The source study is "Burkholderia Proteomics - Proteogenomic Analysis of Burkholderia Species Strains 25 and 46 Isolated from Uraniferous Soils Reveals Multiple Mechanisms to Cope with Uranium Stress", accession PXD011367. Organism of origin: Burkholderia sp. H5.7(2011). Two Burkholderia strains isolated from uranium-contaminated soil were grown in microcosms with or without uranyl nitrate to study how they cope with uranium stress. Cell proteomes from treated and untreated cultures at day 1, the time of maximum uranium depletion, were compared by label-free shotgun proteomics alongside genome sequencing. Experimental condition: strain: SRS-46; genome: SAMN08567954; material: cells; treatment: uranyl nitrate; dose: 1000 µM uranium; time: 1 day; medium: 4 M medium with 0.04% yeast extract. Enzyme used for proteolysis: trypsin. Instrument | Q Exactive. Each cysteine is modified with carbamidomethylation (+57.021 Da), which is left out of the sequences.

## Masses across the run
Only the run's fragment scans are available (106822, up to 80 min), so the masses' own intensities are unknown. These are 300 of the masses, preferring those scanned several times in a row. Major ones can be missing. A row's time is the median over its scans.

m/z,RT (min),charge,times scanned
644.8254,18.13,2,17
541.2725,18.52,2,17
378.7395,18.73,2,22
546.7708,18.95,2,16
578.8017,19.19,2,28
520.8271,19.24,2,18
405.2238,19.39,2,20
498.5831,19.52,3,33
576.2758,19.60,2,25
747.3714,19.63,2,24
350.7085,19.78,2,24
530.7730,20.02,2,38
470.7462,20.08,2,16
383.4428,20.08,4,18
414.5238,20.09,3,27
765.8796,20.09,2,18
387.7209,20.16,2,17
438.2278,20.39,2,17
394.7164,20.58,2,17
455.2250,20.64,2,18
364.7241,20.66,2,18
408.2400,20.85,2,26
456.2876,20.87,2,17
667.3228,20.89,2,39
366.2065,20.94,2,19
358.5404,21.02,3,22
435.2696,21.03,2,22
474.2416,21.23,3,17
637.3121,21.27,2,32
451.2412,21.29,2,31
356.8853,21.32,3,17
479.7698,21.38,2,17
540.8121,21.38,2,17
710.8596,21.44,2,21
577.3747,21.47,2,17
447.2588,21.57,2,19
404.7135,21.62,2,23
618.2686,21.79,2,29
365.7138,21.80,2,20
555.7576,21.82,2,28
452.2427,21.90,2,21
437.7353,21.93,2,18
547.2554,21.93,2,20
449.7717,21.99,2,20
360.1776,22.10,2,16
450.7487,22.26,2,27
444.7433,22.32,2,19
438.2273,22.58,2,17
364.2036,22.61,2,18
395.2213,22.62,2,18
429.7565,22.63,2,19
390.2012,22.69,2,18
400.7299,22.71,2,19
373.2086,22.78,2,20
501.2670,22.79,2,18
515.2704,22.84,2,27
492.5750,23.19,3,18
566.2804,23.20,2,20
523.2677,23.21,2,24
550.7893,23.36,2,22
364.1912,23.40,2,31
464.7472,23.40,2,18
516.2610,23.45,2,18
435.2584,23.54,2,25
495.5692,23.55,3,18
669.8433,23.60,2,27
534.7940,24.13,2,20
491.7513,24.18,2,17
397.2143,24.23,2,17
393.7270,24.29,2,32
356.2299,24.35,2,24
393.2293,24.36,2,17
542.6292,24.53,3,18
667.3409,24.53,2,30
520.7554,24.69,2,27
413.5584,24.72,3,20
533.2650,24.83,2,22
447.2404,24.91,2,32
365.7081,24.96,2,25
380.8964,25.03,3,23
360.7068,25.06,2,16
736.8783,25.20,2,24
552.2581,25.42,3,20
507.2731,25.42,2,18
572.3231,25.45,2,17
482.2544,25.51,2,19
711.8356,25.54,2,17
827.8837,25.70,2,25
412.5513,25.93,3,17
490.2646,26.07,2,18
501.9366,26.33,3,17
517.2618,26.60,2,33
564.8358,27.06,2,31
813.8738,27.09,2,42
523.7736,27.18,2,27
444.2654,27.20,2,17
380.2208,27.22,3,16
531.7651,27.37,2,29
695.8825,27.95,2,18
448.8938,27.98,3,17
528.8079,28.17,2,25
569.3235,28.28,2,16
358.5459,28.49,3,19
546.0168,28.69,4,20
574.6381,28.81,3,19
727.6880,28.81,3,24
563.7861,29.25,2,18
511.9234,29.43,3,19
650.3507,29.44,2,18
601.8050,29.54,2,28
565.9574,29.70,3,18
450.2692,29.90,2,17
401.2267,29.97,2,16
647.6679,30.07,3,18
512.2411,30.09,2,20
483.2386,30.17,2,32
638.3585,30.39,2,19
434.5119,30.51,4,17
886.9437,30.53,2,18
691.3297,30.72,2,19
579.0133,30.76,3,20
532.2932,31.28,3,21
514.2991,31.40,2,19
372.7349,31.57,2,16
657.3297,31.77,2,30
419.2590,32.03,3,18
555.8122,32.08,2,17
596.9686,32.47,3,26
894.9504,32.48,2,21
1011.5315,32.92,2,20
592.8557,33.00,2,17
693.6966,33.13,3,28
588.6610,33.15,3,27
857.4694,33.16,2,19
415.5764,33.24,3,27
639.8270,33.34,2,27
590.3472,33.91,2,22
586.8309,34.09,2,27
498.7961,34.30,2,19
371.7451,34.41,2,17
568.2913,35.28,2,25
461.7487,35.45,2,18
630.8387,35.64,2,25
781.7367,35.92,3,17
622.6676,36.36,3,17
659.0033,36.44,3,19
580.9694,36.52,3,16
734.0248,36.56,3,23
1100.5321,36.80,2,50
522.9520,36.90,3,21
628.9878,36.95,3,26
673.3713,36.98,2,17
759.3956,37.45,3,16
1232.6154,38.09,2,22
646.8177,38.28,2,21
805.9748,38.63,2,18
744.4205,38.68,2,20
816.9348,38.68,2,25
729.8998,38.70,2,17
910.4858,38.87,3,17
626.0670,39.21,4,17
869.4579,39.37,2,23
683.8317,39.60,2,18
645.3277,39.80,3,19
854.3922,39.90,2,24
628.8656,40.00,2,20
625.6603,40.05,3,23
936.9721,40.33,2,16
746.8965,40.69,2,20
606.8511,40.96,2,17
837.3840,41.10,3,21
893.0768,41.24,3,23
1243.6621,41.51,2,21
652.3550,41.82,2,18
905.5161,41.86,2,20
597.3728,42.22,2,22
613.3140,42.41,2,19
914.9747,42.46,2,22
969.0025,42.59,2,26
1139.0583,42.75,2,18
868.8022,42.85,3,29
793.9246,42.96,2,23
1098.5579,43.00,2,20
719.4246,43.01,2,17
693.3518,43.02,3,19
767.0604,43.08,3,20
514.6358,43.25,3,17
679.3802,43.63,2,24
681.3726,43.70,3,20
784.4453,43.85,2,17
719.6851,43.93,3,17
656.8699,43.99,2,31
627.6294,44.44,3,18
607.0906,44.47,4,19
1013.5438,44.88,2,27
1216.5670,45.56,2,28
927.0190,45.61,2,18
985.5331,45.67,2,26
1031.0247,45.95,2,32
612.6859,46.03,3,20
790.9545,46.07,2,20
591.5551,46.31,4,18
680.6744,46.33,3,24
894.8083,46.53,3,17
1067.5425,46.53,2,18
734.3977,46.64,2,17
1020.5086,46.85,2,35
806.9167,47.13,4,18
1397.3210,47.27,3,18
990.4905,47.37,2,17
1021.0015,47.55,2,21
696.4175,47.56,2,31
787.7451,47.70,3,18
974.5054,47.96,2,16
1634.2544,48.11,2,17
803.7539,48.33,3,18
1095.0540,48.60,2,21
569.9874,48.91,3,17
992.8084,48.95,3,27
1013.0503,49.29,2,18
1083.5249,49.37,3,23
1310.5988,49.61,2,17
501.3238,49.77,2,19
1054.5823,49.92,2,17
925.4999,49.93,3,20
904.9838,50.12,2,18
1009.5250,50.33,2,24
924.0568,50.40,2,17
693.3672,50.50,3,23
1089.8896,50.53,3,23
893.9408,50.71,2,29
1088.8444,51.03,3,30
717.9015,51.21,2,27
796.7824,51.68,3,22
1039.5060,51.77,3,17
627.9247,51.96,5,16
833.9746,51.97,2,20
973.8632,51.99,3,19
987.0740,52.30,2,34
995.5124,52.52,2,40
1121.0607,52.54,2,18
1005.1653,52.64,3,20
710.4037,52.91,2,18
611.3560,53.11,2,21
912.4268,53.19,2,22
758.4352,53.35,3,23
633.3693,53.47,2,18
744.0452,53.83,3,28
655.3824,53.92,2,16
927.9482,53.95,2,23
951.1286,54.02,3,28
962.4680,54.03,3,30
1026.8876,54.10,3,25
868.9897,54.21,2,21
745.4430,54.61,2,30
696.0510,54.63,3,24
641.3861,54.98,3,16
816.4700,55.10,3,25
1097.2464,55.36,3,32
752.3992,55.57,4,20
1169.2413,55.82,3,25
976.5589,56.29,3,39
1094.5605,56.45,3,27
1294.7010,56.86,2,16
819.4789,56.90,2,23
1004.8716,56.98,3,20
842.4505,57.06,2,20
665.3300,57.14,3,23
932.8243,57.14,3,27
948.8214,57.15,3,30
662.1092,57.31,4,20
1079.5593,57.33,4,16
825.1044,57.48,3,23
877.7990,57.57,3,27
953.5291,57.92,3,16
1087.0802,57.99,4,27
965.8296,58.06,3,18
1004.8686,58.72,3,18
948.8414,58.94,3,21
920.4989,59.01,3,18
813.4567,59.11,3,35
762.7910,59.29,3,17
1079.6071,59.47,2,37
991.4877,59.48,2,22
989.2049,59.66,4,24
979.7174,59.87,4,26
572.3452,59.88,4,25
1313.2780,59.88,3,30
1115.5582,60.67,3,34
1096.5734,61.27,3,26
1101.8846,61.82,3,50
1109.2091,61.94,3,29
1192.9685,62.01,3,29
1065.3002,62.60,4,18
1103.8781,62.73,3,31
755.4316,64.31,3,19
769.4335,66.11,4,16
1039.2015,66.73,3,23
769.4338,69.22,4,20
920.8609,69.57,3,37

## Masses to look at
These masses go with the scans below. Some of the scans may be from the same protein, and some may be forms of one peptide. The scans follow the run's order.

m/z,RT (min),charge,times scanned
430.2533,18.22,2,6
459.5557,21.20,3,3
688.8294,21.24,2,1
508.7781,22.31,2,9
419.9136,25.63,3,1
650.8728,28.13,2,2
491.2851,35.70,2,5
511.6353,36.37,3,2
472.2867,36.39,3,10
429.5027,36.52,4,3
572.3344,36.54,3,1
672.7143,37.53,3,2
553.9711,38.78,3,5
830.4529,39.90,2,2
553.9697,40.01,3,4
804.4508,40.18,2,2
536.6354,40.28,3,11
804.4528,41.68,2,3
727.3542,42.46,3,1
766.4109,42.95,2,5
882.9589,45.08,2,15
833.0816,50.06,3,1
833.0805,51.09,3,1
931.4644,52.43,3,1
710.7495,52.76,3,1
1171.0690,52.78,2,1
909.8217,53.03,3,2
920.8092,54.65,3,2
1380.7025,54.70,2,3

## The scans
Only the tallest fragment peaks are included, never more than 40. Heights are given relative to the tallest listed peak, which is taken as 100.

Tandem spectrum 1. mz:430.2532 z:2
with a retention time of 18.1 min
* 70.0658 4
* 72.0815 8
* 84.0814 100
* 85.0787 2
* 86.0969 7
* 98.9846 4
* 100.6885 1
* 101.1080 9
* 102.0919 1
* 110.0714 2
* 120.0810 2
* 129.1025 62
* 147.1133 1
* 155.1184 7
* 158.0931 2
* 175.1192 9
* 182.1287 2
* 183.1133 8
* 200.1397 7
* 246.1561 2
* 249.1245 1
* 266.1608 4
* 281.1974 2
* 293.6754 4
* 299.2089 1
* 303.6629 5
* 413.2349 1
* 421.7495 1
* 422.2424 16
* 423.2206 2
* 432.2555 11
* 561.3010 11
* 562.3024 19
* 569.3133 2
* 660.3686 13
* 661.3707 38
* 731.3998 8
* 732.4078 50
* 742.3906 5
Peak assignments: 175.1192 (y_1) | 246.1561 (y_2) | 432.2555 (y_4) | 561.3010 (y_5) | 660.3686 (y_6) | 731.3998 (y_7) | 200.1397 (b_2) | 299.2089 (b_3) | 158.0931 (y_1-NH3) | 182.1287 (b_2-H2O) | 183.1133 (b_2-NH3) | 281.1974 (b_3-H2O) | 101.1080 (a_1) | 72.0815 (Imm-V) | 84.0814 (Imm-K-NH3)
Suggested sequence: KAVESVAR
Estimated probability: 99%

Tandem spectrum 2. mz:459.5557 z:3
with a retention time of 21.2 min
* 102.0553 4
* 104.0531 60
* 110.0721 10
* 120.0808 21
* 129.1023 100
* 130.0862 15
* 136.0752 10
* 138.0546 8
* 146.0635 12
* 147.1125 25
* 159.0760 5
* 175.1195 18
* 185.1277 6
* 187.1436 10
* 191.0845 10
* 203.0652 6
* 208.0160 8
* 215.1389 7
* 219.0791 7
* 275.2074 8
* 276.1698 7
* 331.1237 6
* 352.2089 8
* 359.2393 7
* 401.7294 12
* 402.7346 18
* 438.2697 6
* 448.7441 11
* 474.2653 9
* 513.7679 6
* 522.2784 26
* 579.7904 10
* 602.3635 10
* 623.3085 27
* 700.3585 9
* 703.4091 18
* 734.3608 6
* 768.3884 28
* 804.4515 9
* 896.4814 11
Peak assignments: 147.1125 (y_1) | 275.2074 (y_2) | 438.2697 (y_3) | 768.3884 (y_6) | 896.4814 (y_7) | 448.7441 (y_7++) | 522.2784 (y_8++) | 579.7904 (y_9++) | 623.3085 (y_10++) | 219.0791 (b_2) | 129.1023 (y_1-H2O) | 130.0862 (y_1-NH3) | 513.7679 (y_8-NH3++) | 191.0845 (a_2) | 203.0652 (SD internal) | 276.1698 (FK internal) | 331.1237 (SNE internal) | 102.0553 (Imm-E) | 104.0531 (Imm-M) | 120.0808 (Imm-F) | 136.0752 (Imm-Y)
Suggested sequence: MSDFKSNEYKK
Estimated probability: 99%

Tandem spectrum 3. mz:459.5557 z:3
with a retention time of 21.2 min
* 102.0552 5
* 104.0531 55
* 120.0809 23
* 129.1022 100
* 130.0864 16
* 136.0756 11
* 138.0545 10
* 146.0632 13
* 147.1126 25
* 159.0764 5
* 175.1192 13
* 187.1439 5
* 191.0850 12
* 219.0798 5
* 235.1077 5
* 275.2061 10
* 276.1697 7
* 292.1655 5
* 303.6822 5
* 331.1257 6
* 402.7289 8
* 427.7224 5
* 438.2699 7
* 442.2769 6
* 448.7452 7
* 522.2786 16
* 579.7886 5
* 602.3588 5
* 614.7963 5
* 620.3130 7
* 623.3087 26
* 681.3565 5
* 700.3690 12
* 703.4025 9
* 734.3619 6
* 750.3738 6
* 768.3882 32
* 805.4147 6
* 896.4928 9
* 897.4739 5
The same precursor as scan 2 and at about the same time. The peaks in common include that scan's y_1, y_2, y_3, y_6, y_7++, y_8++, y_9++ and y_10++.
Peak assignments: 147.1126 (y_1) | 275.2061 (y_2) | 438.2699 (y_3) | 681.3565 (y_5) | 768.3882 (y_6) | 448.7452 (y_7++) | 522.2786 (y_8++) | 579.7886 (y_9++) | 623.3087 (y_10++) | 219.0798 (b_2) | 129.1022 (y_1-H2O) | 130.0864 (y_1-NH3) | 750.3738 (y_6-H2O) | 614.7963 (y_10-NH3++) | 191.0850 (a_2) | 276.1697 (FK internal) | 292.1655 (YK internal) | 331.1257 (SNE internal) | 102.0552 (Imm-E) | 104.0531 (Imm-M) | 120.0809 (Imm-F) | 136.0756 (Imm-Y)
Suggested sequence: MSDFKSNEYKK
Estimated probability: 99%

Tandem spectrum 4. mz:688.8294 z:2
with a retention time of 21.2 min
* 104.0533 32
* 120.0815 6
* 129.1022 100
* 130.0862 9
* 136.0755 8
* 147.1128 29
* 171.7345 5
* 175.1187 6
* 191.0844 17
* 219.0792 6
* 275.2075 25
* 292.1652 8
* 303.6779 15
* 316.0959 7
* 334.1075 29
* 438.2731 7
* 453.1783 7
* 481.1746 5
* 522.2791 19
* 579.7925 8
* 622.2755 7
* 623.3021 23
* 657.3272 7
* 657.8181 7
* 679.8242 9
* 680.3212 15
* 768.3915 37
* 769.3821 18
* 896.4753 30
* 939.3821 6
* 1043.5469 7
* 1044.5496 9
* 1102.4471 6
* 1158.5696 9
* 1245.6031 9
The same neutral mass as scan 2, in a different charge state and at about the same time. The peaks in common include that scan's y_1, y_2, y_3, y_6, y_7, y_8++, y_9++ and y_10++.
Peak assignments: 147.1128 (y_1) | 275.2075 (y_2) | 438.2731 (y_3) | 768.3915 (y_6) | 896.4753 (y_7) | 1043.5469 (y_8) | 522.2791 (y_8++) | 1158.5696 (y_9) | 579.7925 (y_9++) | 1245.6031 (y_10) | 623.3021 (y_10++) | 219.0792 (b_2) | 334.1075 (b_3) | 481.1746 (b_4) | 939.3821 (b_8) | 1102.4471 (b_9) | 129.1022 (y_1-H2O) | 130.0862 (y_1-NH3) | 316.0959 (b_3-H2O) | 191.0844 (a_2) | 453.1783 (a_4) | 679.8242 (parent-H2O++) | 680.3212 (parent-NH3++) | 292.1652 (YK internal) | 104.0533 (Imm-M) | 120.0815 (Imm-F) | 136.0755 (Imm-Y)
Suggested sequence: MSDFKSNEYKK
Estimated probability: 99%

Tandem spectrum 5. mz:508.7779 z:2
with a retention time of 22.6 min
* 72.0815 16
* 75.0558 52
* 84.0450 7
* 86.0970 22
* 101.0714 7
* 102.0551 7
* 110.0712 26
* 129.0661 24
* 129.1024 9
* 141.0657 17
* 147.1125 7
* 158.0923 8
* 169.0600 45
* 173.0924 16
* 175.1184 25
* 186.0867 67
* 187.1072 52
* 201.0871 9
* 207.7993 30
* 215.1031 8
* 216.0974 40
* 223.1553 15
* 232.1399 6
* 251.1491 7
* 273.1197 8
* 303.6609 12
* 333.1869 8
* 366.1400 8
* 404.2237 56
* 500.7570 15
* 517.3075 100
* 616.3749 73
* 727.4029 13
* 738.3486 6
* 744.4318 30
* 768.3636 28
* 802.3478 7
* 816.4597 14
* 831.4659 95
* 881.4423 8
Peak assignments: 175.1184 (y_1) | 232.1399 (y_2) | 333.1869 (y_3) | 404.2237 (y_4) | 517.3075 (y_5) | 616.3749 (y_6) | 744.4318 (y_7) | 831.4659 (y_8) | 186.0867 (b_2) | 273.1197 (b_3) | 727.4029 (y_7-NH3) | 169.0600 (b_2-NH3) | 158.0923 (a_2) | 173.0924 (AT internal) | 216.0974 (QS internal) | 72.0815 (Imm-V) | 84.0450 (Imm-Q-NH3) | 86.0970 (Imm-L/I) | 101.0714 (Imm-Q)
Suggested sequence: GQSQVLATGR
Estimated probability: 99%

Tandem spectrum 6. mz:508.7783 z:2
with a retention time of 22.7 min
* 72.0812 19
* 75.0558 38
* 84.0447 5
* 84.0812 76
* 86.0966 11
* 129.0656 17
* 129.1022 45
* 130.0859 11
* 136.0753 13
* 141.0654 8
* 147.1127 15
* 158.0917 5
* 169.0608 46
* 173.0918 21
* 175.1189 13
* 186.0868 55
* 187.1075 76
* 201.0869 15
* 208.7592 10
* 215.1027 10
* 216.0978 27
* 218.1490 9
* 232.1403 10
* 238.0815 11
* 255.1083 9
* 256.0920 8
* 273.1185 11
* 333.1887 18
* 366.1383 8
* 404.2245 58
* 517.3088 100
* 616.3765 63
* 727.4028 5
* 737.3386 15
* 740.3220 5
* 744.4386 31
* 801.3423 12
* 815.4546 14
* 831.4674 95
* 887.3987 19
The same precursor as scan 5 and at about the same time. The peaks in common include that scan's y_1, y_2, y_3, y_4, y_5, y_6, y_7 and y_8.
Peak assignments: 175.1189 (y_1) | 232.1403 (y_2) | 333.1887 (y_3) | 404.2245 (y_4) | 517.3088 (y_5) | 616.3765 (y_6) | 744.4386 (y_7) | 831.4674 (y_8) | 186.0868 (b_2) | 273.1185 (b_3) | 727.4028 (y_7-NH3) | 169.0608 (b_2-NH3) | 255.1083 (b_3-H2O) | 256.0920 (b_3-NH3) | 158.0917 (a_2) | 173.0918 (AT internal) | 216.0978 (QS internal) | 72.0812 (Imm-V) | 84.0447 (Imm-Q-NH3) | 86.0966 (Imm-L/I)
Suggested sequence: GQSQVLATGR
Estimated probability: 99%

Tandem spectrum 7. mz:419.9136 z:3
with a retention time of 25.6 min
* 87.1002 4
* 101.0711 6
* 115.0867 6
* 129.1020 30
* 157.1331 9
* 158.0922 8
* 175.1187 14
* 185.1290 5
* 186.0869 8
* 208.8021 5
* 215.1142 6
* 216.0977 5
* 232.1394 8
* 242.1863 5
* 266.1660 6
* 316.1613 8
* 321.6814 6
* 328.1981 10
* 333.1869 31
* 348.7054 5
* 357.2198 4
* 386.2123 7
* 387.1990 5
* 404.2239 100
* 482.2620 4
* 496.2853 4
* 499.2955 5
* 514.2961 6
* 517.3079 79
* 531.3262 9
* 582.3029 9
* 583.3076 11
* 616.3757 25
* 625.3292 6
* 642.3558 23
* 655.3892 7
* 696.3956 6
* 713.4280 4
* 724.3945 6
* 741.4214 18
Relative to scan 6, the neutral mass is about 241.18 Da heavier. Recurring here: scan 6's y_1, y_2, y_3, y_4, y_5 and y_6. Shifted by that mass: scan 6's b_3 to 514.2961 (b_5 here).
Peak assignments: 175.1187 (y_1) | 232.1394 (y_2) | 333.1869 (y_3) | 404.2239 (y_4) | 517.3079 (y_5) | 616.3757 (y_6) | 242.1863 (b_2) | 514.2961 (b_5) | 642.3558 (b_6) | 321.6814 (b_6++) | 741.4214 (b_7) | 158.0922 (y_1-NH3) | 215.1142 (y_2-NH3) | 316.1613 (y_3-NH3) | 386.2123 (y_4-H2O) | 387.1990 (y_4-NH3) | 499.2955 (y_5-H2O) | 496.2853 (b_5-H2O) | 625.3292 (b_6-NH3) | 724.3945 (b_7-NH3) | 713.4280 (a_7) | 157.1331 (LA-CO internal) | 185.1290 (LA internal) | 186.0869 (GQ internal) | 216.0977 (QS internal) | 101.0711 (Imm-Q)
Suggested sequence: LKGQSQVLATGR
Estimated probability: 95%

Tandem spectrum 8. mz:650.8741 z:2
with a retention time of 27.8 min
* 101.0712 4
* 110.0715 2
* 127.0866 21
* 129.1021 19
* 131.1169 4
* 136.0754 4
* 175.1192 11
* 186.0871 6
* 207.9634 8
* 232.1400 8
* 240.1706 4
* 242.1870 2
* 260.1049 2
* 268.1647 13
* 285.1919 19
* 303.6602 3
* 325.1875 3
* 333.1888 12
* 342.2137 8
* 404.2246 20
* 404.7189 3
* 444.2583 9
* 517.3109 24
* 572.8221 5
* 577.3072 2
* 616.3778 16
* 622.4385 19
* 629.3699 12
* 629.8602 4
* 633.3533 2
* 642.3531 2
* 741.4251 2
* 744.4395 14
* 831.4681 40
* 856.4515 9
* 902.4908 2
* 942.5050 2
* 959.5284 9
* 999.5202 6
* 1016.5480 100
Relative to scan 7, this peptide measures about 43.01 Da heavier. Recurring here: that scan's y_1, y_2, y_3, y_4, y_5 and y_6.
Peak assignments: 175.1192 (y_1) | 232.1400 (y_2) | 333.1888 (y_3) | 404.2246 (y_4) | 517.3109 (y_5) | 616.3778 (y_6) | 744.4395 (y_7) | 831.4681 (y_8) | 959.5284 (y_9) | 1016.5480 (y_10) | 285.1919 (b_2) | 342.2137 (b_3) | 942.5050 (y_9-NH3) | 999.5202 (y_10-NH3) | 268.1647 (b_2-NH3) | 325.1875 (b_3-NH3) | 642.3531 (parent-NH3++) | 186.0871 (GQ internal) | 101.0712 (Imm-Q)
Suggested sequence: LK(carb)GQSQVLATGR
Estimated probability: 70%
Next best: (carb)-LKGQSQVLATGR - 15%

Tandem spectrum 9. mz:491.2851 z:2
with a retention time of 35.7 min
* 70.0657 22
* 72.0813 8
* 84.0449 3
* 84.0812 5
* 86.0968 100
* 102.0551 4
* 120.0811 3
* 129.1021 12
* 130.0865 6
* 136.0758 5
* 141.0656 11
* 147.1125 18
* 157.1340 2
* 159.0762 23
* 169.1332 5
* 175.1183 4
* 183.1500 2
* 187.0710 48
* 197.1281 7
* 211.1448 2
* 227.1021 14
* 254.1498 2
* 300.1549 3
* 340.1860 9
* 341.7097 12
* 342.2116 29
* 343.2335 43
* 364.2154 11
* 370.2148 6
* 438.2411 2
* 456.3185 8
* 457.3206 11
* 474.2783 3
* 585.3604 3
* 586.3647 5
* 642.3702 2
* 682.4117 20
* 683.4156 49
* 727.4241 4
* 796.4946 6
Peak assignments: 147.1125 (y_1) | 343.2335 (y_3) | 456.3185 (y_4) | 585.3604 (y_5) | 682.4117 (y_6) | 341.7097 (y_6++) | 187.0710 (b_2) | 300.1549 (b_3) | 129.1021 (y_1-H2O) | 130.0865 (y_1-NH3) | 159.0762 (a_2) | 169.1332 (PV-CO internal) | 183.1500 (LP-CO internal) | 197.1281 (PV internal) | 211.1448 (LP internal) | 227.1021 (PE internal) | 340.1860 (ELP internal) | 70.0657 (Imm-P) | 72.0813 (Imm-V) | 84.0449 (Imm-E-H2O) | 84.0812 (Imm-K-NH3) | 86.0968 (Imm-L/I) | 102.0551 (Imm-E)
Suggested sequence: GELPEIPVK
Estimated probability: 99%

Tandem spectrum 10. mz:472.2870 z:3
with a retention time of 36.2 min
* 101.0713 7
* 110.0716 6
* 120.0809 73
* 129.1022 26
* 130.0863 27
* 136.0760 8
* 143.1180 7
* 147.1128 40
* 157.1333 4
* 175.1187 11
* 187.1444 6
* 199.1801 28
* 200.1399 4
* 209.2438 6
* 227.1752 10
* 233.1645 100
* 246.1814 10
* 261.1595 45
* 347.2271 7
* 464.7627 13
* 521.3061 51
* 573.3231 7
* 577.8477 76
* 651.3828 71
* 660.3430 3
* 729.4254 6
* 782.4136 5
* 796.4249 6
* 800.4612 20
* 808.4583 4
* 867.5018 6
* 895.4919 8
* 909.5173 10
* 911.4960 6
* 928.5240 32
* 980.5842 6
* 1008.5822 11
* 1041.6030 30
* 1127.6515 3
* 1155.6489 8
Peak assignments: 147.1128 (y_1) | 246.1814 (y_2) | 347.2271 (y_3) | 573.3231 (y_5) | 729.4254 (y_6) | 800.4612 (y_7) | 928.5240 (y_8) | 464.7627 (y_8++) | 1041.6030 (y_9) | 521.3061 (y_9++) | 577.8477 (y_10++) | 651.3828 (y_11++) | 261.1595 (b_2) | 129.1022 (y_1-H2O) | 130.0863 (y_1-NH3) | 911.4960 (y_8-NH3) | 233.1645 (a_2) | 199.1801 (IL-CO internal) | 227.1752 (IL internal) | 101.0713 (Imm-Q) | 120.0809 (Imm-F)
Suggested sequence: IFILQARPETVK
Estimated probability: 99%

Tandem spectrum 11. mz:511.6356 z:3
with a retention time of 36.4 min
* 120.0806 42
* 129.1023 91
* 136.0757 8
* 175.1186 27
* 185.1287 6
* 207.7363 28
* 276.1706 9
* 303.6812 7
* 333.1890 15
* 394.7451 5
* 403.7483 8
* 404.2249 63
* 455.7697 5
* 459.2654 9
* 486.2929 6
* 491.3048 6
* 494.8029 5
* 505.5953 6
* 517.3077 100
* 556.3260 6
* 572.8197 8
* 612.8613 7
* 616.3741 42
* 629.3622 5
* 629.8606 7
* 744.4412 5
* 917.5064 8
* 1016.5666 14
Against scan 7, the neutral mass is about 275.17 Da heavier. Recurring here: scan 7's y_1, y_3, y_4, y_5 and y_6. Shifted by that mass, divided by the ion's charge: that scan's b_6 to 917.5064 (b_8 here), b_6++ to 459.2654 (b_8++ here).
Peak assignments: 175.1186 (y_1) | 333.1890 (y_3) | 404.2249 (y_4) | 517.3077 (y_5) | 616.3741 (y_6) | 744.4412 (y_7) | 1016.5666 (y_10) | 572.8197 (y_11++) | 629.3622 (y_12++) | 276.1706 (b_2) | 917.5064 (b_8) | 459.2654 (b_8++) | 556.3260 (b_10-H2O++) | 185.1287 (LA internal) | 120.0806 (Imm-F)
Suggested sequence: FKLKGQSQVLATGR
Estimated probability: 99%

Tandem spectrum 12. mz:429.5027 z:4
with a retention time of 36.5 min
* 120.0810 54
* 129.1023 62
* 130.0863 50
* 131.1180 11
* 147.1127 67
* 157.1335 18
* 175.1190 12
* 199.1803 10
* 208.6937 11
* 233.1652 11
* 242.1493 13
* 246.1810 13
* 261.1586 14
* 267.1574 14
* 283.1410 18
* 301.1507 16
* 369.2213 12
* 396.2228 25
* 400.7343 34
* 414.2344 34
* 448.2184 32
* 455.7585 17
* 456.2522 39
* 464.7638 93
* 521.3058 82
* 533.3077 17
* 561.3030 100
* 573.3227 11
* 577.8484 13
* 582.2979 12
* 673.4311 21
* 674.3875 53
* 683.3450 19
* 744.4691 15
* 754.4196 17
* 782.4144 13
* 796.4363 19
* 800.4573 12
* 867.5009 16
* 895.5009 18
Against scan 10, this peptide measures about 300.14 Da heavier. Recurring here: that scan's y_1, y_2, y_5, y_7, y_8++, y_9++ and y_10++. Moved by the same mass: scan 10's b_2 to 561.3030 (b_5 here).
Peak assignments: 147.1127 (y_1) | 246.1810 (y_2) | 573.3227 (y_5) | 800.4573 (y_7) | 400.7343 (y_7++) | 464.7638 (y_8++) | 521.3058 (y_9++) | 577.8484 (y_10++) | 301.1507 (b_3) | 414.2344 (b_4) | 561.3030 (b_5) | 674.3875 (b_6) | 129.1023 (y_1-H2O) | 130.0863 (y_1-NH3) | 455.7585 (y_8-H2O++) | 456.2522 (y_8-NH3++) | 283.1410 (b_3-H2O) | 396.2228 (b_4-H2O) | 533.3077 (a_5) | 233.1652 (IF-CO internal) | 242.1493 (LQ internal) | 261.1586 (IF internal) | 120.0810 (Imm-F)
Suggested sequence: DGKIFILQARPETVK
Estimated probability: 99%

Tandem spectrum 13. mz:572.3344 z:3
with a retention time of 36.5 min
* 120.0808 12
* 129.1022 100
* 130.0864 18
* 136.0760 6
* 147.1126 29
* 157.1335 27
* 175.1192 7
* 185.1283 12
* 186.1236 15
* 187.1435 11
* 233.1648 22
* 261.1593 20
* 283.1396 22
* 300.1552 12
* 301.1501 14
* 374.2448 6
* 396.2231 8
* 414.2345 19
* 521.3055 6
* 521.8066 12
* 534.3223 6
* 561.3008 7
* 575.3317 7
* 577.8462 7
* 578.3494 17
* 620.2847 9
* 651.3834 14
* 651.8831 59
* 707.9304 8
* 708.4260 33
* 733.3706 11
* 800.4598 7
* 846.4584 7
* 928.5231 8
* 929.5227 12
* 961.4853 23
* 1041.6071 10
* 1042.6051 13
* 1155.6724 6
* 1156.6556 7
The same neutral mass as scan 12, in a different charge state and at about the same time. Recurring here: that scan's b_3, b_4, b_5, y_1, y_7, y_9++ and y_10++.
Peak assignments: 147.1126 (y_1) | 800.4598 (y_7) | 928.5231 (y_8) | 1041.6071 (y_9) | 521.3055 (y_9++) | 577.8462 (y_10++) | 651.3834 (y_11++) | 707.9304 (y_12++) | 301.1501 (b_3) | 414.2345 (b_4) | 561.3008 (b_5) | 129.1022 (y_1-H2O) | 130.0864 (y_1-NH3) | 283.1396 (b_3-H2O) | 396.2231 (b_4-H2O) | 374.2448 (IFI internal) | 120.0808 (Imm-F) | 1042.6051 (y_9 iso1)
Suggested sequence: DGKIFILQARPETVK
Estimated probability: 99%
Likely co-fragmented peptide: AIDLIDEAASK/2 at m/z 573.31, with 185.1283 (b_2) | 300.1552 (b_3) | 620.2847 (y_6) | 733.3706 (y_7) | 846.4584 (y_8) | 961.4853 (y_9)

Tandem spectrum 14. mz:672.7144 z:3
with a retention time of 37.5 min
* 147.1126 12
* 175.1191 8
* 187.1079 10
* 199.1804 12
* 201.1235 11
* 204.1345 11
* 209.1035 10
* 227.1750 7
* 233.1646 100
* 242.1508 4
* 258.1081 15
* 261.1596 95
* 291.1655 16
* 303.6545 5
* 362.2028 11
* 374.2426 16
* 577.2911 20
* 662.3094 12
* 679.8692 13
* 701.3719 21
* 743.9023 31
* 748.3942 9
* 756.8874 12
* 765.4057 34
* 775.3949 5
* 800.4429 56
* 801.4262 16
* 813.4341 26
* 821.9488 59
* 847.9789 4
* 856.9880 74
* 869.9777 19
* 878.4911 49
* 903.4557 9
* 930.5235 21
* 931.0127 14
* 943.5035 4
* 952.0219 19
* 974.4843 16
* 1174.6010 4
Compared with scan 10, the neutral mass is about 601.28 Da heavier. Recurring here: scan 10's b_2 and y_1. Shifted by that mass, divided by the ion's charge: that scan's y_5 to 1174.6010 (y_11 here), y_8++ to 765.4057 (y_14++ here), y_9++ to 821.9488 (y_15++ here), y_10++ to 878.4911 (y_16++ here), y_11++ to 952.0219 (y_17++ here).
Peak assignments: 147.1126 (y_1) | 204.1345 (y_2) | 291.1655 (y_3) | 362.2028 (y_4) | 577.2911 (y_6) | 748.3942 (y_7) | 1174.6010 (y_11) | 701.3719 (y_13++) | 765.4057 (y_14++) | 821.9488 (y_15++) | 878.4911 (y_16++) | 952.0219 (y_17++) | 261.1596 (b_2) | 374.2426 (b_3) | 187.1079 (y_2-NH3) | 756.8874 (y_14-NH3++) | 813.4341 (y_15-NH3++) | 869.9777 (y_16-NH3++) | 943.5035 (y_17-NH3++) | 233.1646 (a_2) | 199.1804 (IL-CO internal) | 201.1235 (TV internal) | 227.1750 (IL internal) | 242.1508 (LQ internal)
Suggested sequence: IFILQARPETVK(carb)SQASGK
Estimated probability: 90%

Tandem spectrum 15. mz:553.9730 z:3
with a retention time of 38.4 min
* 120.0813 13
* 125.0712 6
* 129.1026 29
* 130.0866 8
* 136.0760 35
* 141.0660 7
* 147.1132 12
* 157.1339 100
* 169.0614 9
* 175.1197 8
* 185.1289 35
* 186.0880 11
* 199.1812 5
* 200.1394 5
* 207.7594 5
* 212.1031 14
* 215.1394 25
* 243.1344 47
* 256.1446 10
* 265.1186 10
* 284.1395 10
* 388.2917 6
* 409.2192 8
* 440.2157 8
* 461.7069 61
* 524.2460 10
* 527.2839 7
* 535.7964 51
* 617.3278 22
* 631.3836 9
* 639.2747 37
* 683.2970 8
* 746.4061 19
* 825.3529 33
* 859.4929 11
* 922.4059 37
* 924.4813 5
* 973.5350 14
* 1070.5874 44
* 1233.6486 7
Peak assignments: 147.1132 (y_1) | 388.2917 (y_3) | 631.3836 (y_5) | 746.4061 (y_6) | 859.4929 (y_7) | 973.5350 (y_8) | 1070.5874 (y_9) | 535.7964 (y_9++) | 1233.6486 (y_10) | 617.3278 (y_10++) | 185.1289 (b_2) | 129.1026 (y_1-H2O) | 130.0866 (y_1-NH3) | 527.2839 (y_9-NH3++) | 157.1339 (a_2) | 212.1031 (PN internal) | 215.1394 (LE-CO internal) | 243.1344 (LE internal) | 440.2157 (PNID internal) | 683.2970 (PNIDQD internal) | 136.0760 (Imm-Y)
Suggested sequence: AILEYPNIDQDLKK
Estimated probability: 99%

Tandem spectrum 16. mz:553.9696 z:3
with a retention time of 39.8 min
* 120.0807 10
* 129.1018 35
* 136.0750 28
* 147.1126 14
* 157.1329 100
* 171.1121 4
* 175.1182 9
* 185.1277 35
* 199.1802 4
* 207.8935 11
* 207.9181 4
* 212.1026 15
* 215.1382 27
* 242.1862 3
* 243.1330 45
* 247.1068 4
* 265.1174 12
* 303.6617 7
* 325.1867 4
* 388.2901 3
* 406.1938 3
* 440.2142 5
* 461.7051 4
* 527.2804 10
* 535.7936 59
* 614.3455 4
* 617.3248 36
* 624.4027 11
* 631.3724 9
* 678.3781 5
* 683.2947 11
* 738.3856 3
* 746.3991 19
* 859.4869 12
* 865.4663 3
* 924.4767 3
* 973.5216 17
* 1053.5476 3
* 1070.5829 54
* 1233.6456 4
The same precursor as scan 15. Shared peaks include that scan's y_5, y_6, y_7, y_8, y_9, y_9++, y_10 and y_10++.
Peak assignments: 147.1126 (y_1) | 388.2901 (y_3) | 631.3724 (y_5) | 746.3991 (y_6) | 859.4869 (y_7) | 973.5216 (y_8) | 1070.5829 (y_9) | 535.7936 (y_9++) | 1233.6456 (y_10) | 617.3248 (y_10++) | 738.3856 (y_12++) | 185.1277 (b_2) | 129.1018 (y_1-H2O) | 614.3455 (y_5-NH3) | 1053.5476 (y_9-NH3) | 527.2804 (y_9-NH3++) | 157.1329 (a_2) | 212.1026 (PN internal) | 215.1382 (LE-CO internal) | 242.1862 (LK internal) | 243.1330 (LE internal) | 325.1867 (PNI internal) | 406.1938 (LEY internal) | 440.2142 (PNID internal) | 683.2947 (PNIDQD internal) | 136.0750 (Imm-Y)
Suggested sequence: AILEYPNIDQDLKK
Estimated probability: 99%

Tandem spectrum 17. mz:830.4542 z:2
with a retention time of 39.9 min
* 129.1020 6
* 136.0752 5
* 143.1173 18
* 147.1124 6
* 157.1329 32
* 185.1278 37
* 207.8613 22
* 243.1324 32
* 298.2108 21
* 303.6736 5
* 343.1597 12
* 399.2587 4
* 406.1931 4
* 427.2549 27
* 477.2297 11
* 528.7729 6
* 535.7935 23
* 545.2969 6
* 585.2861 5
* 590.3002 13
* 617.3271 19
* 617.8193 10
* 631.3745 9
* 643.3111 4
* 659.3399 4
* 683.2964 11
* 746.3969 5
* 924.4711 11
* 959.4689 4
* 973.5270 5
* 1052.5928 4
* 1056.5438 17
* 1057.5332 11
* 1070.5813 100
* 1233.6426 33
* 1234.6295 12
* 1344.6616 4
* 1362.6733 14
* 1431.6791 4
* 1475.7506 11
The same neutral mass as scan 15, in a different charge state. The peaks in common include that scan's y_1, y_5, y_6, y_8, y_9, y_9++, y_10 and y_10++.
Peak assignments: 147.1124 (y_1) | 631.3745 (y_5) | 746.3969 (y_6) | 973.5270 (y_8) | 1070.5813 (y_9) | 535.7935 (y_9++) | 1233.6426 (y_10) | 617.3271 (y_10++) | 1362.6733 (y_11) | 185.1278 (b_2) | 298.2108 (b_3) | 427.2549 (b_4) | 129.1020 (y_1-H2O) | 1344.6616 (y_11-H2O) | 157.1329 (a_2) | 399.2587 (a_4) | 243.1324 (LE internal) | 343.1597 (NID internal) | 406.1931 (LEY internal) | 683.2964 (PNIDQD internal) | 136.0752 (Imm-Y)
Suggested sequence: AILEYPNIDQDLKK
Estimated probability: 99%

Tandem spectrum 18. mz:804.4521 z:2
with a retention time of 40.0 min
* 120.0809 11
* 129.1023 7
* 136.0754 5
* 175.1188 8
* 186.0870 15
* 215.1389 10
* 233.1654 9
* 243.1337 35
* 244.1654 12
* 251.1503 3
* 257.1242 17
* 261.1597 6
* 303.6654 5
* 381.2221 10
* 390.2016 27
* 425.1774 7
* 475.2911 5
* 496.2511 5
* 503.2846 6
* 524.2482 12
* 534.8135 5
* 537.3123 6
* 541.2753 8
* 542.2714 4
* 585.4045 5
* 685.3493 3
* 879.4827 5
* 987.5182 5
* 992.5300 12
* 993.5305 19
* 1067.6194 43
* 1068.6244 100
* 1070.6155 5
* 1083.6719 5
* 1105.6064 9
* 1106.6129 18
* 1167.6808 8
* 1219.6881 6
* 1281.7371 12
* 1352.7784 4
Peak assignments: 244.1654 (y_2) | 381.2221 (y_3) | 537.3123 (y_5) | 992.5300 (y_9) | 1105.6064 (y_10) | 243.1337 (b_2) | 390.2016 (b_3) | 503.2846 (b_4) | 129.1023 (y_1-H2O) | 215.1389 (a_2) | 475.2911 (a_4) | 120.0809 (Imm-F)
Suggested sequence: LEFIINNNIGVHPK
Estimated probability: 99%

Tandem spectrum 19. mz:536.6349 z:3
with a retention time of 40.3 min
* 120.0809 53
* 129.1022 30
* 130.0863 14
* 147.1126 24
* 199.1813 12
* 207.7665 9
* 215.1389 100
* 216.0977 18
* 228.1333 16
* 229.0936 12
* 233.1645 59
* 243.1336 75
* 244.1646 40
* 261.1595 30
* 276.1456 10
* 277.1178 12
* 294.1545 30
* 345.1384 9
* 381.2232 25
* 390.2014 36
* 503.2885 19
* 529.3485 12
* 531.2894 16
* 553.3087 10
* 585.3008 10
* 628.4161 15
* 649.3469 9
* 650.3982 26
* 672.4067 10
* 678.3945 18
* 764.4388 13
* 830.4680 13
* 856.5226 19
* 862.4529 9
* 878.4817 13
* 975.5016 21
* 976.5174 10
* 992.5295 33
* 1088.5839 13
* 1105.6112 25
Same neutral mass as scan 18, at another charge and at about the same time. Shared peaks include that scan's b_2, b_3, b_4, y_2, y_3, y_9 and y_10.
Peak assignments: 147.1126 (y_1) | 244.1646 (y_2) | 381.2232 (y_3) | 650.3982 (y_6) | 764.4388 (y_7) | 878.4817 (y_8) | 992.5295 (y_9) | 1105.6112 (y_10) | 553.3087 (y_10++) | 243.1336 (b_2) | 390.2014 (b_3) | 503.2885 (b_4) | 129.1022 (y_1-H2O) | 130.0863 (y_1-NH3) | 975.5016 (y_9-NH3) | 1088.5839 (y_10-NH3) | 215.1389 (a_2) | 228.1333 (IN internal) | 229.0936 (NN internal) | 233.1645 (FI-CO internal) | 261.1595 (FI internal) | 277.1178 (EF internal) | 294.1545 (GVH internal) | 120.0809 (Imm-F)
Suggested sequence: LEFIINNNIGVHPK
Estimated probability: 99%

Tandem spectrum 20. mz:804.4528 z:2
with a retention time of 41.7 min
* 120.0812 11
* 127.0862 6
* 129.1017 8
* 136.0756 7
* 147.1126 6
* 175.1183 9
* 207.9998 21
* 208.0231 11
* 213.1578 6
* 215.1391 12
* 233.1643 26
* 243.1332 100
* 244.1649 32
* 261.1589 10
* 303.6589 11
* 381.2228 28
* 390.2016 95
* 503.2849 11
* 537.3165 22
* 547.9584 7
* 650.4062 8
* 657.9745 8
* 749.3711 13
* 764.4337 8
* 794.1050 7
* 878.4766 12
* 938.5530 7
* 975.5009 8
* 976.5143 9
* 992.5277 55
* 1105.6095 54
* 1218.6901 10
The same precursor as scan 18, but 2 min later. The peaks in common include scan 18's b_2, b_3, b_4, y_2, y_3, y_5, y_9 and y_10.
Peak assignments: 147.1126 (y_1) | 244.1649 (y_2) | 381.2228 (y_3) | 537.3165 (y_5) | 764.4337 (y_7) | 878.4766 (y_8) | 992.5277 (y_9) | 1105.6095 (y_10) | 1218.6901 (y_11) | 243.1332 (b_2) | 390.2016 (b_3) | 503.2849 (b_4) | 129.1017 (y_1-H2O) | 975.5009 (y_9-NH3) | 215.1391 (a_2) | 233.1643 (FI-CO internal) | 261.1589 (FI internal) | 120.0812 (Imm-F)
Suggested sequence: LEFIINNNIGVHPK
Estimated probability: 99%

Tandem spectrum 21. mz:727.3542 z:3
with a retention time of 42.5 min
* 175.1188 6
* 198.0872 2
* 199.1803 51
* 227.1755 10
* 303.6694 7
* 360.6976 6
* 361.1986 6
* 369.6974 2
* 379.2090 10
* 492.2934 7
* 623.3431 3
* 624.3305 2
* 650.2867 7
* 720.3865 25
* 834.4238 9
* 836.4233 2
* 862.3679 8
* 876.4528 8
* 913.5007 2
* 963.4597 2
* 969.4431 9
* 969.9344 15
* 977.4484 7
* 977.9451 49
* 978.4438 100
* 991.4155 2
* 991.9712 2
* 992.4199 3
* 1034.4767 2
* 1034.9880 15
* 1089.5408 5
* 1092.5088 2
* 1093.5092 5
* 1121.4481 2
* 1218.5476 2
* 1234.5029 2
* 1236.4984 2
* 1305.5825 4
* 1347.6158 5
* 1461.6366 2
Peak assignments: 175.1188 (y_1) | 379.2090 (y_3) | 492.2934 (y_4) | 623.3431 (y_5) | 720.3865 (y_6) | 360.6976 (y_6++) | 834.4238 (y_7) | 963.4597 (y_8) | 1092.5088 (y_9) | 977.4484 (y_17++) | 227.1755 (b_2) | 876.4528 (b_8) | 361.1986 (y_3-H2O) | 199.1803 (a_2)
Suggested sequence: LIGGSRYEPDEENPMLGFR
Estimated probability: 99%

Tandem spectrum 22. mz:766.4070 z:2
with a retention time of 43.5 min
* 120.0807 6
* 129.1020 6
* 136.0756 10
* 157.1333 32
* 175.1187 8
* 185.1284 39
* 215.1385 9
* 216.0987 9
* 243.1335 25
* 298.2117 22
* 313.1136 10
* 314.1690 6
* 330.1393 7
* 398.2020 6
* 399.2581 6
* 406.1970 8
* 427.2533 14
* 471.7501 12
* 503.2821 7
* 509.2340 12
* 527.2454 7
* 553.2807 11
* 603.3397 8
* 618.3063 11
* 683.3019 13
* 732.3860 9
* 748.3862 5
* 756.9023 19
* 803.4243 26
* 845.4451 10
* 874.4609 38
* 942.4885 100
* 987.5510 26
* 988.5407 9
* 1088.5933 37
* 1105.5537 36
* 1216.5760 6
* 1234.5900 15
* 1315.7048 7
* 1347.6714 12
Against scan 16, this peptide measures about 128.09 Da lighter. Shared peaks include scan 16's b_2. Moved by the same mass, divided by the ion's charge: that scan's y_5 to 503.2821 (y_4 here), y_6 to 618.3063 (y_5 here), y_8 to 845.4451 (y_7 here), y_9 to 942.4885 (y_8 here), y_9++ to 471.7501 (y_8++ here).
Peak assignments: 503.2821 (y_4) | 618.3063 (y_5) | 845.4451 (y_7) | 942.4885 (y_8) | 471.7501 (y_8++) | 1105.5537 (y_9) | 553.2807 (y_9++) | 1234.5900 (y_10) | 1347.6714 (y_11) | 185.1284 (b_2) | 298.2117 (b_3) | 427.2533 (b_4) | 129.1020 (y_1-H2O) | 1216.5760 (y_10-H2O) | 157.1333 (a_2) | 399.2581 (a_4) | 215.1385 (LE-CO internal) | 243.1335 (LE internal) | 406.1970 (LEY internal) | 683.3019 (PNIDQD internal) | 136.0756 (Imm-Y)
Suggested sequence: AILEYPNIDQDLK
Estimated probability: 99%

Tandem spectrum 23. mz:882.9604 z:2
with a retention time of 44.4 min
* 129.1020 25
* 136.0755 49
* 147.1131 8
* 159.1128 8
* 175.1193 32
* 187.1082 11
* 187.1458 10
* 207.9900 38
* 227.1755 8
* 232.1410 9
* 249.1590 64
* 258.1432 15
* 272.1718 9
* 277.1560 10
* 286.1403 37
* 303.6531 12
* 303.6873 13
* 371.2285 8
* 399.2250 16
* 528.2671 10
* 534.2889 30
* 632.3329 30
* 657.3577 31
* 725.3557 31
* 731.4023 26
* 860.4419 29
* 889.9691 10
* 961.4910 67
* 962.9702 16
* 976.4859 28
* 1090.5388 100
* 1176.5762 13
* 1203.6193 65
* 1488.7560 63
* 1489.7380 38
Peak assignments: 175.1193 (y_1) | 632.3329 (y_5) | 731.4023 (y_6) | 860.4419 (y_7) | 961.4910 (y_8) | 1090.5388 (y_9) | 1203.6193 (y_10) | 1488.7560 (y_13) | 277.1560 (b_2) | 657.3577 (b_6-H2O) | 249.1590 (a_2) | 227.1755 (LL internal) | 286.1403 (DGL internal) | 399.2250 (DGLL internal) | 136.0755 (Imm-Y)
Suggested sequence: IYDGLLETEVTEVQR
Estimated probability: 99%

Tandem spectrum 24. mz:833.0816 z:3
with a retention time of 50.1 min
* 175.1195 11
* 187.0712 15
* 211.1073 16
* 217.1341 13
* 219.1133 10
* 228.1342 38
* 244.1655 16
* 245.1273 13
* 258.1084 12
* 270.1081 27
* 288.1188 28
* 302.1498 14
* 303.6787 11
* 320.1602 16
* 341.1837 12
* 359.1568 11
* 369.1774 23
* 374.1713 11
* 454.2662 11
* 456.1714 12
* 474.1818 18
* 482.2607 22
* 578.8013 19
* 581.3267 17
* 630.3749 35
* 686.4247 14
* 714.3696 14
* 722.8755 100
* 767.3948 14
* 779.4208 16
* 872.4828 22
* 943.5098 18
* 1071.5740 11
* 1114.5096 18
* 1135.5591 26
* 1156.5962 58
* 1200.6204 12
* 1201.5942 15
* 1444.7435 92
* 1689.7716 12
Peak assignments: 175.1195 (y_1) | 630.3749 (y_5) | 1156.5962 (y_9) | 578.8013 (y_9++) | 1689.7716 (y_14) | 1135.5591 (y_20++) | 228.1342 (b_2) | 211.1073 (b_2-NH3) | 270.1081 (PGD internal) | 369.1774 (PGDV internal) | 482.2607 (PGDVL internal) | 581.3267 (PGDVLV internal)
Suggested sequence: VQPGDVLVADMTDPNWEPVMKR
Estimated probability: 60%

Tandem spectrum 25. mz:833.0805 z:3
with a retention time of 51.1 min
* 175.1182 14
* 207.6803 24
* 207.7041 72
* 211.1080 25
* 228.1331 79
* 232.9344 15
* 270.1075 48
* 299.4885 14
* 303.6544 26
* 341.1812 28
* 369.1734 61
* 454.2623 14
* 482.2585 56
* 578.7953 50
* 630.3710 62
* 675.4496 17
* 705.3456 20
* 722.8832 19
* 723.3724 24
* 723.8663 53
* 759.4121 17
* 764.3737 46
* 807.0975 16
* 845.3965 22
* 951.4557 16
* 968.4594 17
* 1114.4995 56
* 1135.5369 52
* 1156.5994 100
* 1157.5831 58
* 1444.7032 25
Peak assignments: 175.1182 (y_1) | 630.3710 (y_5) | 759.4121 (y_6) | 1156.5994 (y_9) | 578.7953 (y_9++) | 845.3965 (y_14++) | 951.4557 (y_16++) | 1135.5369 (y_20++) | 228.1331 (b_2) | 211.1080 (b_2-NH3) | 270.1075 (PGD internal) | 369.1734 (PGDV internal) | 482.2585 (PGDVL internal)
Suggested sequence: VQPGDVLVADMTDPNWEPVMKR
Estimated probability: 90%

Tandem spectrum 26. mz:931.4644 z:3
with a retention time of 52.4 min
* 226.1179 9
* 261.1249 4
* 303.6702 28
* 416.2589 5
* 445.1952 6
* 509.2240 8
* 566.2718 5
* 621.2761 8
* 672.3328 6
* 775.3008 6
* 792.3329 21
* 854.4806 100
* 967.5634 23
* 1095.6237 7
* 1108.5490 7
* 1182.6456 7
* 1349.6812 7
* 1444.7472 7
Peak assignments: 416.2589 (y_4) | 854.4806 (y_9) | 967.5634 (y_10) | 1095.6237 (y_11) | 1182.6456 (y_12) | 1444.7472 (y_14) | 261.1249 (b_2) | 621.2761 (b_5) | 792.3329 (b_7) | 775.3008 (b_7-NH3) | 226.1179 (PQ internal) | 672.3328 (PQLAFD internal)
Suggested sequence: IM(ox)M(ox)NVGNPQLAFDFSQLPNAGVGLAR
Estimated probability: 90%

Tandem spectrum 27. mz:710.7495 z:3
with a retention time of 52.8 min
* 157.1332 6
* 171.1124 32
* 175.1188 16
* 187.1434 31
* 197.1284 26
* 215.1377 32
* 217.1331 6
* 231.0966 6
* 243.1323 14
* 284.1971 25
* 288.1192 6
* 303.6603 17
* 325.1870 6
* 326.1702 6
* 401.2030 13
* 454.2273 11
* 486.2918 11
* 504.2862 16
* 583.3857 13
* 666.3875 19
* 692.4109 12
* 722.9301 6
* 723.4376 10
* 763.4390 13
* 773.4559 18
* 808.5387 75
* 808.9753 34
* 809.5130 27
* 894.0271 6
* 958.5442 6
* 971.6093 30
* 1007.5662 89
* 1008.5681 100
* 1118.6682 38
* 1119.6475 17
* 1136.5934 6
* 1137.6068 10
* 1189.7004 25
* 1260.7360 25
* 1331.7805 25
Peak assignments: 175.1188 (y_1) | 583.3857 (y_5) | 808.5387 (y_7) | 971.6093 (y_8) | 1118.6682 (y_9) | 1189.7004 (y_10) | 1260.7360 (y_11) | 1331.7805 (y_12) | 666.3875 (y_12++) | 722.9301 (y_13++) | 773.4559 (y_14++) | 808.9753 (y_15++) | 894.0271 (y_17++) | 958.5442 (y_18++) | 215.1377 (b_2) | 401.2030 (b_4) | 197.1284 (b_2-H2O) | 326.1702 (b_3-H2O) | 187.1434 (a_2) | 171.1124 (GI internal) | 231.0966 (TE internal) | 288.1192 (TEG internal) | 723.4376 (y_13++ iso1)
Suggested sequence: LTEGIATIAAAFYPKPVIVR
Estimated probability: 99%

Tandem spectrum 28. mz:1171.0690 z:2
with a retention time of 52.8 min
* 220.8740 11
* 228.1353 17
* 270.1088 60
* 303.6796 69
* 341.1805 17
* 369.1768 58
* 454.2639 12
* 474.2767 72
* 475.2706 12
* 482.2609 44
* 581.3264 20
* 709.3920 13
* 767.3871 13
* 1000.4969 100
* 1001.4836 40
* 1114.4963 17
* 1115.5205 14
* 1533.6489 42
Against scan 25, the neutral mass is about 156.10 Da lighter. Recurring here: scan 25's b_2. Moved by the same mass: scan 25's y_5 to 474.2767 (y_4 here), y_9 to 1000.4969 (y_8 here).
Peak assignments: 474.2767 (y_4) | 1000.4969 (y_8) | 1115.5205 (y_9) | 228.1353 (b_2) | 709.3920 (b_7) | 270.1088 (PGD internal) | 369.1768 (PGDV internal) | 482.2609 (PGDVL internal)
Suggested sequence: VQPGDVLVADMTDPNWEPVMK
Estimated probability: 90%

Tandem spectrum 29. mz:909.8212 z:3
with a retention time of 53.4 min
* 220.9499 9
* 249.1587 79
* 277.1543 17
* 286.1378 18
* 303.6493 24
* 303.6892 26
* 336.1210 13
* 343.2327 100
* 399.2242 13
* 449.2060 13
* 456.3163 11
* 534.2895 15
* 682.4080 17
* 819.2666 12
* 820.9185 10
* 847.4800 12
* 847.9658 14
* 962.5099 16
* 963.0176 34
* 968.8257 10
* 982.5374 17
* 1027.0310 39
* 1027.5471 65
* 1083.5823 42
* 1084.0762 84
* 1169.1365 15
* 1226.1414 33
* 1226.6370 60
Compared with scan 9, the neutral mass is about 1745.89 Da heavier. Shared peaks include that scan's y_3, y_4 and y_6.
Peak assignments: 343.2327 (y_3) | 456.3163 (y_4) | 682.4080 (y_6) | 847.4800 (y_15++) | 962.5099 (y_17++) | 1027.0310 (y_18++) | 1083.5823 (y_19++) | 1226.1414 (y_22++) | 277.1543 (b_2) | 449.2060 (b_4) | 249.1587 (a_2) | 286.1378 (DGL internal) | 399.2242 (DGLL internal) | 963.0176 (y_17++ iso1) | 1084.0762 (y_19++ iso1) | 1226.6370 (y_22++ iso1)
Suggested sequence: IYDGLLETEVTEVQRGELPEIPVK
Estimated probability: 90%

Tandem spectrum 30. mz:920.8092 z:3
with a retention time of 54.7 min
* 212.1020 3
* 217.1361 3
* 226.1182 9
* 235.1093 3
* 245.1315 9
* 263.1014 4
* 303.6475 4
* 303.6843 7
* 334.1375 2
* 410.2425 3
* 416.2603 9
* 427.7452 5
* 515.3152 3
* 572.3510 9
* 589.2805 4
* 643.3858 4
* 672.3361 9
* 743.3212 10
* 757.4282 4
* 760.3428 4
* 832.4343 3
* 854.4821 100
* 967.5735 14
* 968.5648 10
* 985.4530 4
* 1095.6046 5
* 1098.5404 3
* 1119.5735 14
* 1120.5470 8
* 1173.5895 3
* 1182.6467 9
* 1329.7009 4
Against scan 26, the neutral mass is about 31.97 Da lighter. Shared peaks include that scan's y_4, y_9, y_10 and y_12.
Peak assignments: 416.2603 (y_4) | 572.3510 (y_6) | 643.3858 (y_7) | 757.4282 (y_8) | 854.4821 (y_9) | 427.7452 (y_9++) | 967.5735 (y_10) | 1182.6467 (y_12) | 245.1315 (b_2) | 589.2805 (b_5) | 760.3428 (b_7) | 985.4530 (b_9) | 1098.5404 (b_10) | 743.3212 (b_7-NH3) | 217.1361 (a_2) | 212.1020 (NP internal) | 226.1182 (PQ internal) | 263.1014 (FD internal) | 334.1375 (AFD internal) | 672.3361 (PQLAFD internal)
Suggested sequence: IMMNVGNPQLAFDFSQLPNAGVGLAR
Estimated probability: 99%

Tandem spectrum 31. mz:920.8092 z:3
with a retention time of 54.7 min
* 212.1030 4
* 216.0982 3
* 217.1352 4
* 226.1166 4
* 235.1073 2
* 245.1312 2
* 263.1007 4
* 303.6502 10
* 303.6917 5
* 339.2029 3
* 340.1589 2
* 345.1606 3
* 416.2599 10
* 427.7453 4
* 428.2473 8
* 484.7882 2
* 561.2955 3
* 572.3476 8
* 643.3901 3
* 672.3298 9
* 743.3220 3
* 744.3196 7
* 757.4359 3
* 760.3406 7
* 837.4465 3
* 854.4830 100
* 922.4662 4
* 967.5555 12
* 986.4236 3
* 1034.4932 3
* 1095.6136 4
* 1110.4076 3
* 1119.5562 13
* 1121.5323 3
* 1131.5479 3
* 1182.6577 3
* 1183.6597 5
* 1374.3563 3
The same precursor as scan 30 and at about the same time. Shared peaks include scan 30's y_4, y_6, y_7, y_8, y_9, y_9++, y_10 and y_12.
Peak assignments: 416.2599 (y_4) | 572.3476 (y_6) | 643.3901 (y_7) | 757.4359 (y_8) | 854.4830 (y_9) | 427.7453 (y_9++) | 967.5555 (y_10) | 1095.6136 (y_11) | 1182.6577 (y_12) | 245.1312 (b_2) | 760.3406 (b_7) | 837.4465 (y_9-NH3) | 743.3220 (b_7-NH3) | 217.1352 (a_2) | 212.1030 (NP internal) | 216.0982 (SQ internal) | 226.1166 (PQ internal) | 235.1073 (FS internal) | 263.1007 (FD internal) | 339.2029 (PQL internal) | 340.1589 (NPQ internal) | 345.1606 (MNV internal) | 672.3298 (PQLAFD internal) | 1183.6597 (y_12 iso1)
Suggested sequence: IMMNVGNPQLAFDFSQLPNAGVGLAR
Estimated probability: 90%

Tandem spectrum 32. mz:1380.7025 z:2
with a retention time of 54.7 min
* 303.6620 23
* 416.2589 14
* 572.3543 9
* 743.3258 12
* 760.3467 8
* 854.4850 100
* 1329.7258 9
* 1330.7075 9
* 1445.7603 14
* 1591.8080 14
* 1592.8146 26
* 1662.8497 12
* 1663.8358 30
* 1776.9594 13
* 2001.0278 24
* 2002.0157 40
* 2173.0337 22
Same neutral mass as scan 30, in a different charge state and at about the same time. Recurring here: scan 30's b_7, y_4, y_6 and y_9.
Peak assignments: 416.2589 (y_4) | 572.3543 (y_6) | 854.4850 (y_9) | 1329.7258 (y_13) | 1591.8080 (y_15) | 1662.8497 (y_16) | 2001.0278 (y_19) | 760.3467 (b_7) | 743.3258 (b_7-NH3) | 1592.8146 (y_15 iso1) | 2002.0157 (y_19 iso1)
Suggested sequence: IMMNVGNPQLAFDFSQLPNAGVGLAR
Estimated probability: 90%

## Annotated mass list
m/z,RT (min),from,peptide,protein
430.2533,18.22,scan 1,KAVESVAR,Phosphoenolpyruvate synthase (A0A107JFY2)
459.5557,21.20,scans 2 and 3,MSDFKSNEYKK,Phosphoenolpyruvate synthase (A0A107JFY2)
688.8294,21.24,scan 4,MSDFKSNEYKK,Phosphoenolpyruvate synthase (A0A107JFY2)
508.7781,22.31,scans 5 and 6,GQSQVLATGR,Phosphoenolpyruvate synthase (A0A107JFY2)
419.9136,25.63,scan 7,LKGQSQVLATGR,Phosphoenolpyruvate synthase (A0A107JFY2)
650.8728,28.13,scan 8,LK(carb)GQSQVLATGR (site uncertain),Phosphoenolpyruvate synthase (A0A107JFY2)
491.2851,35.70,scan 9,GELPEIPVK,Phosphoenolpyruvate synthase (A0A107JFY2)
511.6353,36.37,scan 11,FKLKGQSQVLATGR,Phosphoenolpyruvate synthase (A0A107JFY2)
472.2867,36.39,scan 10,IFILQARPETVK,Phosphoenolpyruvate synthase (A0A107JFY2)
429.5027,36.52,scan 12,DGKIFILQARPETVK,Phosphoenolpyruvate synthase (A0A107JFY2)
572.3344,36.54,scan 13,DGKIFILQARPETVK,Phosphoenolpyruvate synthase (A0A107JFY2)
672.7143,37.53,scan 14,IFILQARPETVK(carb)SQASGK,Phosphoenolpyruvate synthase (A0A107JFY2)
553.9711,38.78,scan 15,AILEYPNIDQDLKK,Phosphoenolpyruvate synthase (A0A107JFY2)
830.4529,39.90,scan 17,AILEYPNIDQDLKK,Phosphoenolpyruvate synthase (A0A107JFY2)
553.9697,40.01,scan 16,AILEYPNIDQDLKK,Phosphoenolpyruvate synthase (A0A107JFY2)
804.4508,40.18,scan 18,LEFIINNNIGVHPK,Phosphoenolpyruvate synthase (A0A107JFY2)
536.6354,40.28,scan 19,LEFIINNNIGVHPK,Phosphoenolpyruvate synthase (A0A107JFY2)
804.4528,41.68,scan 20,LEFIINNNIGVHPK,Phosphoenolpyruvate synthase (A0A107JFY2)
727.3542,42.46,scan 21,LIGGSRYEPDEENPMLGFR,Phosphoenolpyruvate synthase (A0A107JFY2)
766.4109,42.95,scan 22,AILEYPNIDQDLK,Phosphoenolpyruvate synthase (A0A107JFY2)
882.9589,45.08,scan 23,IYDGLLETEVTEVQR,Phosphoenolpyruvate synthase (A0A107JFY2)
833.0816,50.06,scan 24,VQPGDVLVADMTDPNWEPVMKR (uncertain),"Phosphoenolpyruvate synthase (A0A107JFY2), if the peptide is right"
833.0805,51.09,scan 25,VQPGDVLVADMTDPNWEPVMKR,Phosphoenolpyruvate synthase (A0A107JFY2)
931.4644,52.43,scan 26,IM(ox)M(ox)NVGNPQLAFDFSQLPNAGVGLAR,Phosphoenolpyruvate synthase (A0A107JFY2)
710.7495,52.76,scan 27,LTEGIATIAAAFYPKPVIVR,Phosphoenolpyruvate synthase (A0A107JFY2)
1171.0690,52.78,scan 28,VQPGDVLVADMTDPNWEPVMK,Phosphoenolpyruvate synthase (A0A107JFY2)
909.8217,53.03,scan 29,IYDGLLETEVTEVQRGELPEIPVK,Phosphoenolpyruvate synthase (A0A107JFY2)
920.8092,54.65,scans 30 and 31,IMMNVGNPQLAFDFSQLPNAGVGLAR,Phosphoenolpyruvate synthase (A0A107JFY2)
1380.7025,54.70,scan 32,IMMNVGNPQLAFDFSQLPNAGVGLAR,Phosphoenolpyruvate synthase (A0A107JFY2)

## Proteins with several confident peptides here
- Scans 1, 2, 3, 4, 5, 6, 7, 8, 9, 10, 11, 12, 13, 14, 15, 16, 17, 18, 19, 20, 21, 22, 23, 25, 26, 27, 28, 29, 30, 31 and 32: 19 peptides of Phosphoenolpyruvate synthase (WM16_15400, A0A107JFY2, Burkholderia ubonensis). These scans cover residues 331-351, 356-369, 392-413, 468-552 and 565-614 of its 799 residues. Scan 24 may belong here too.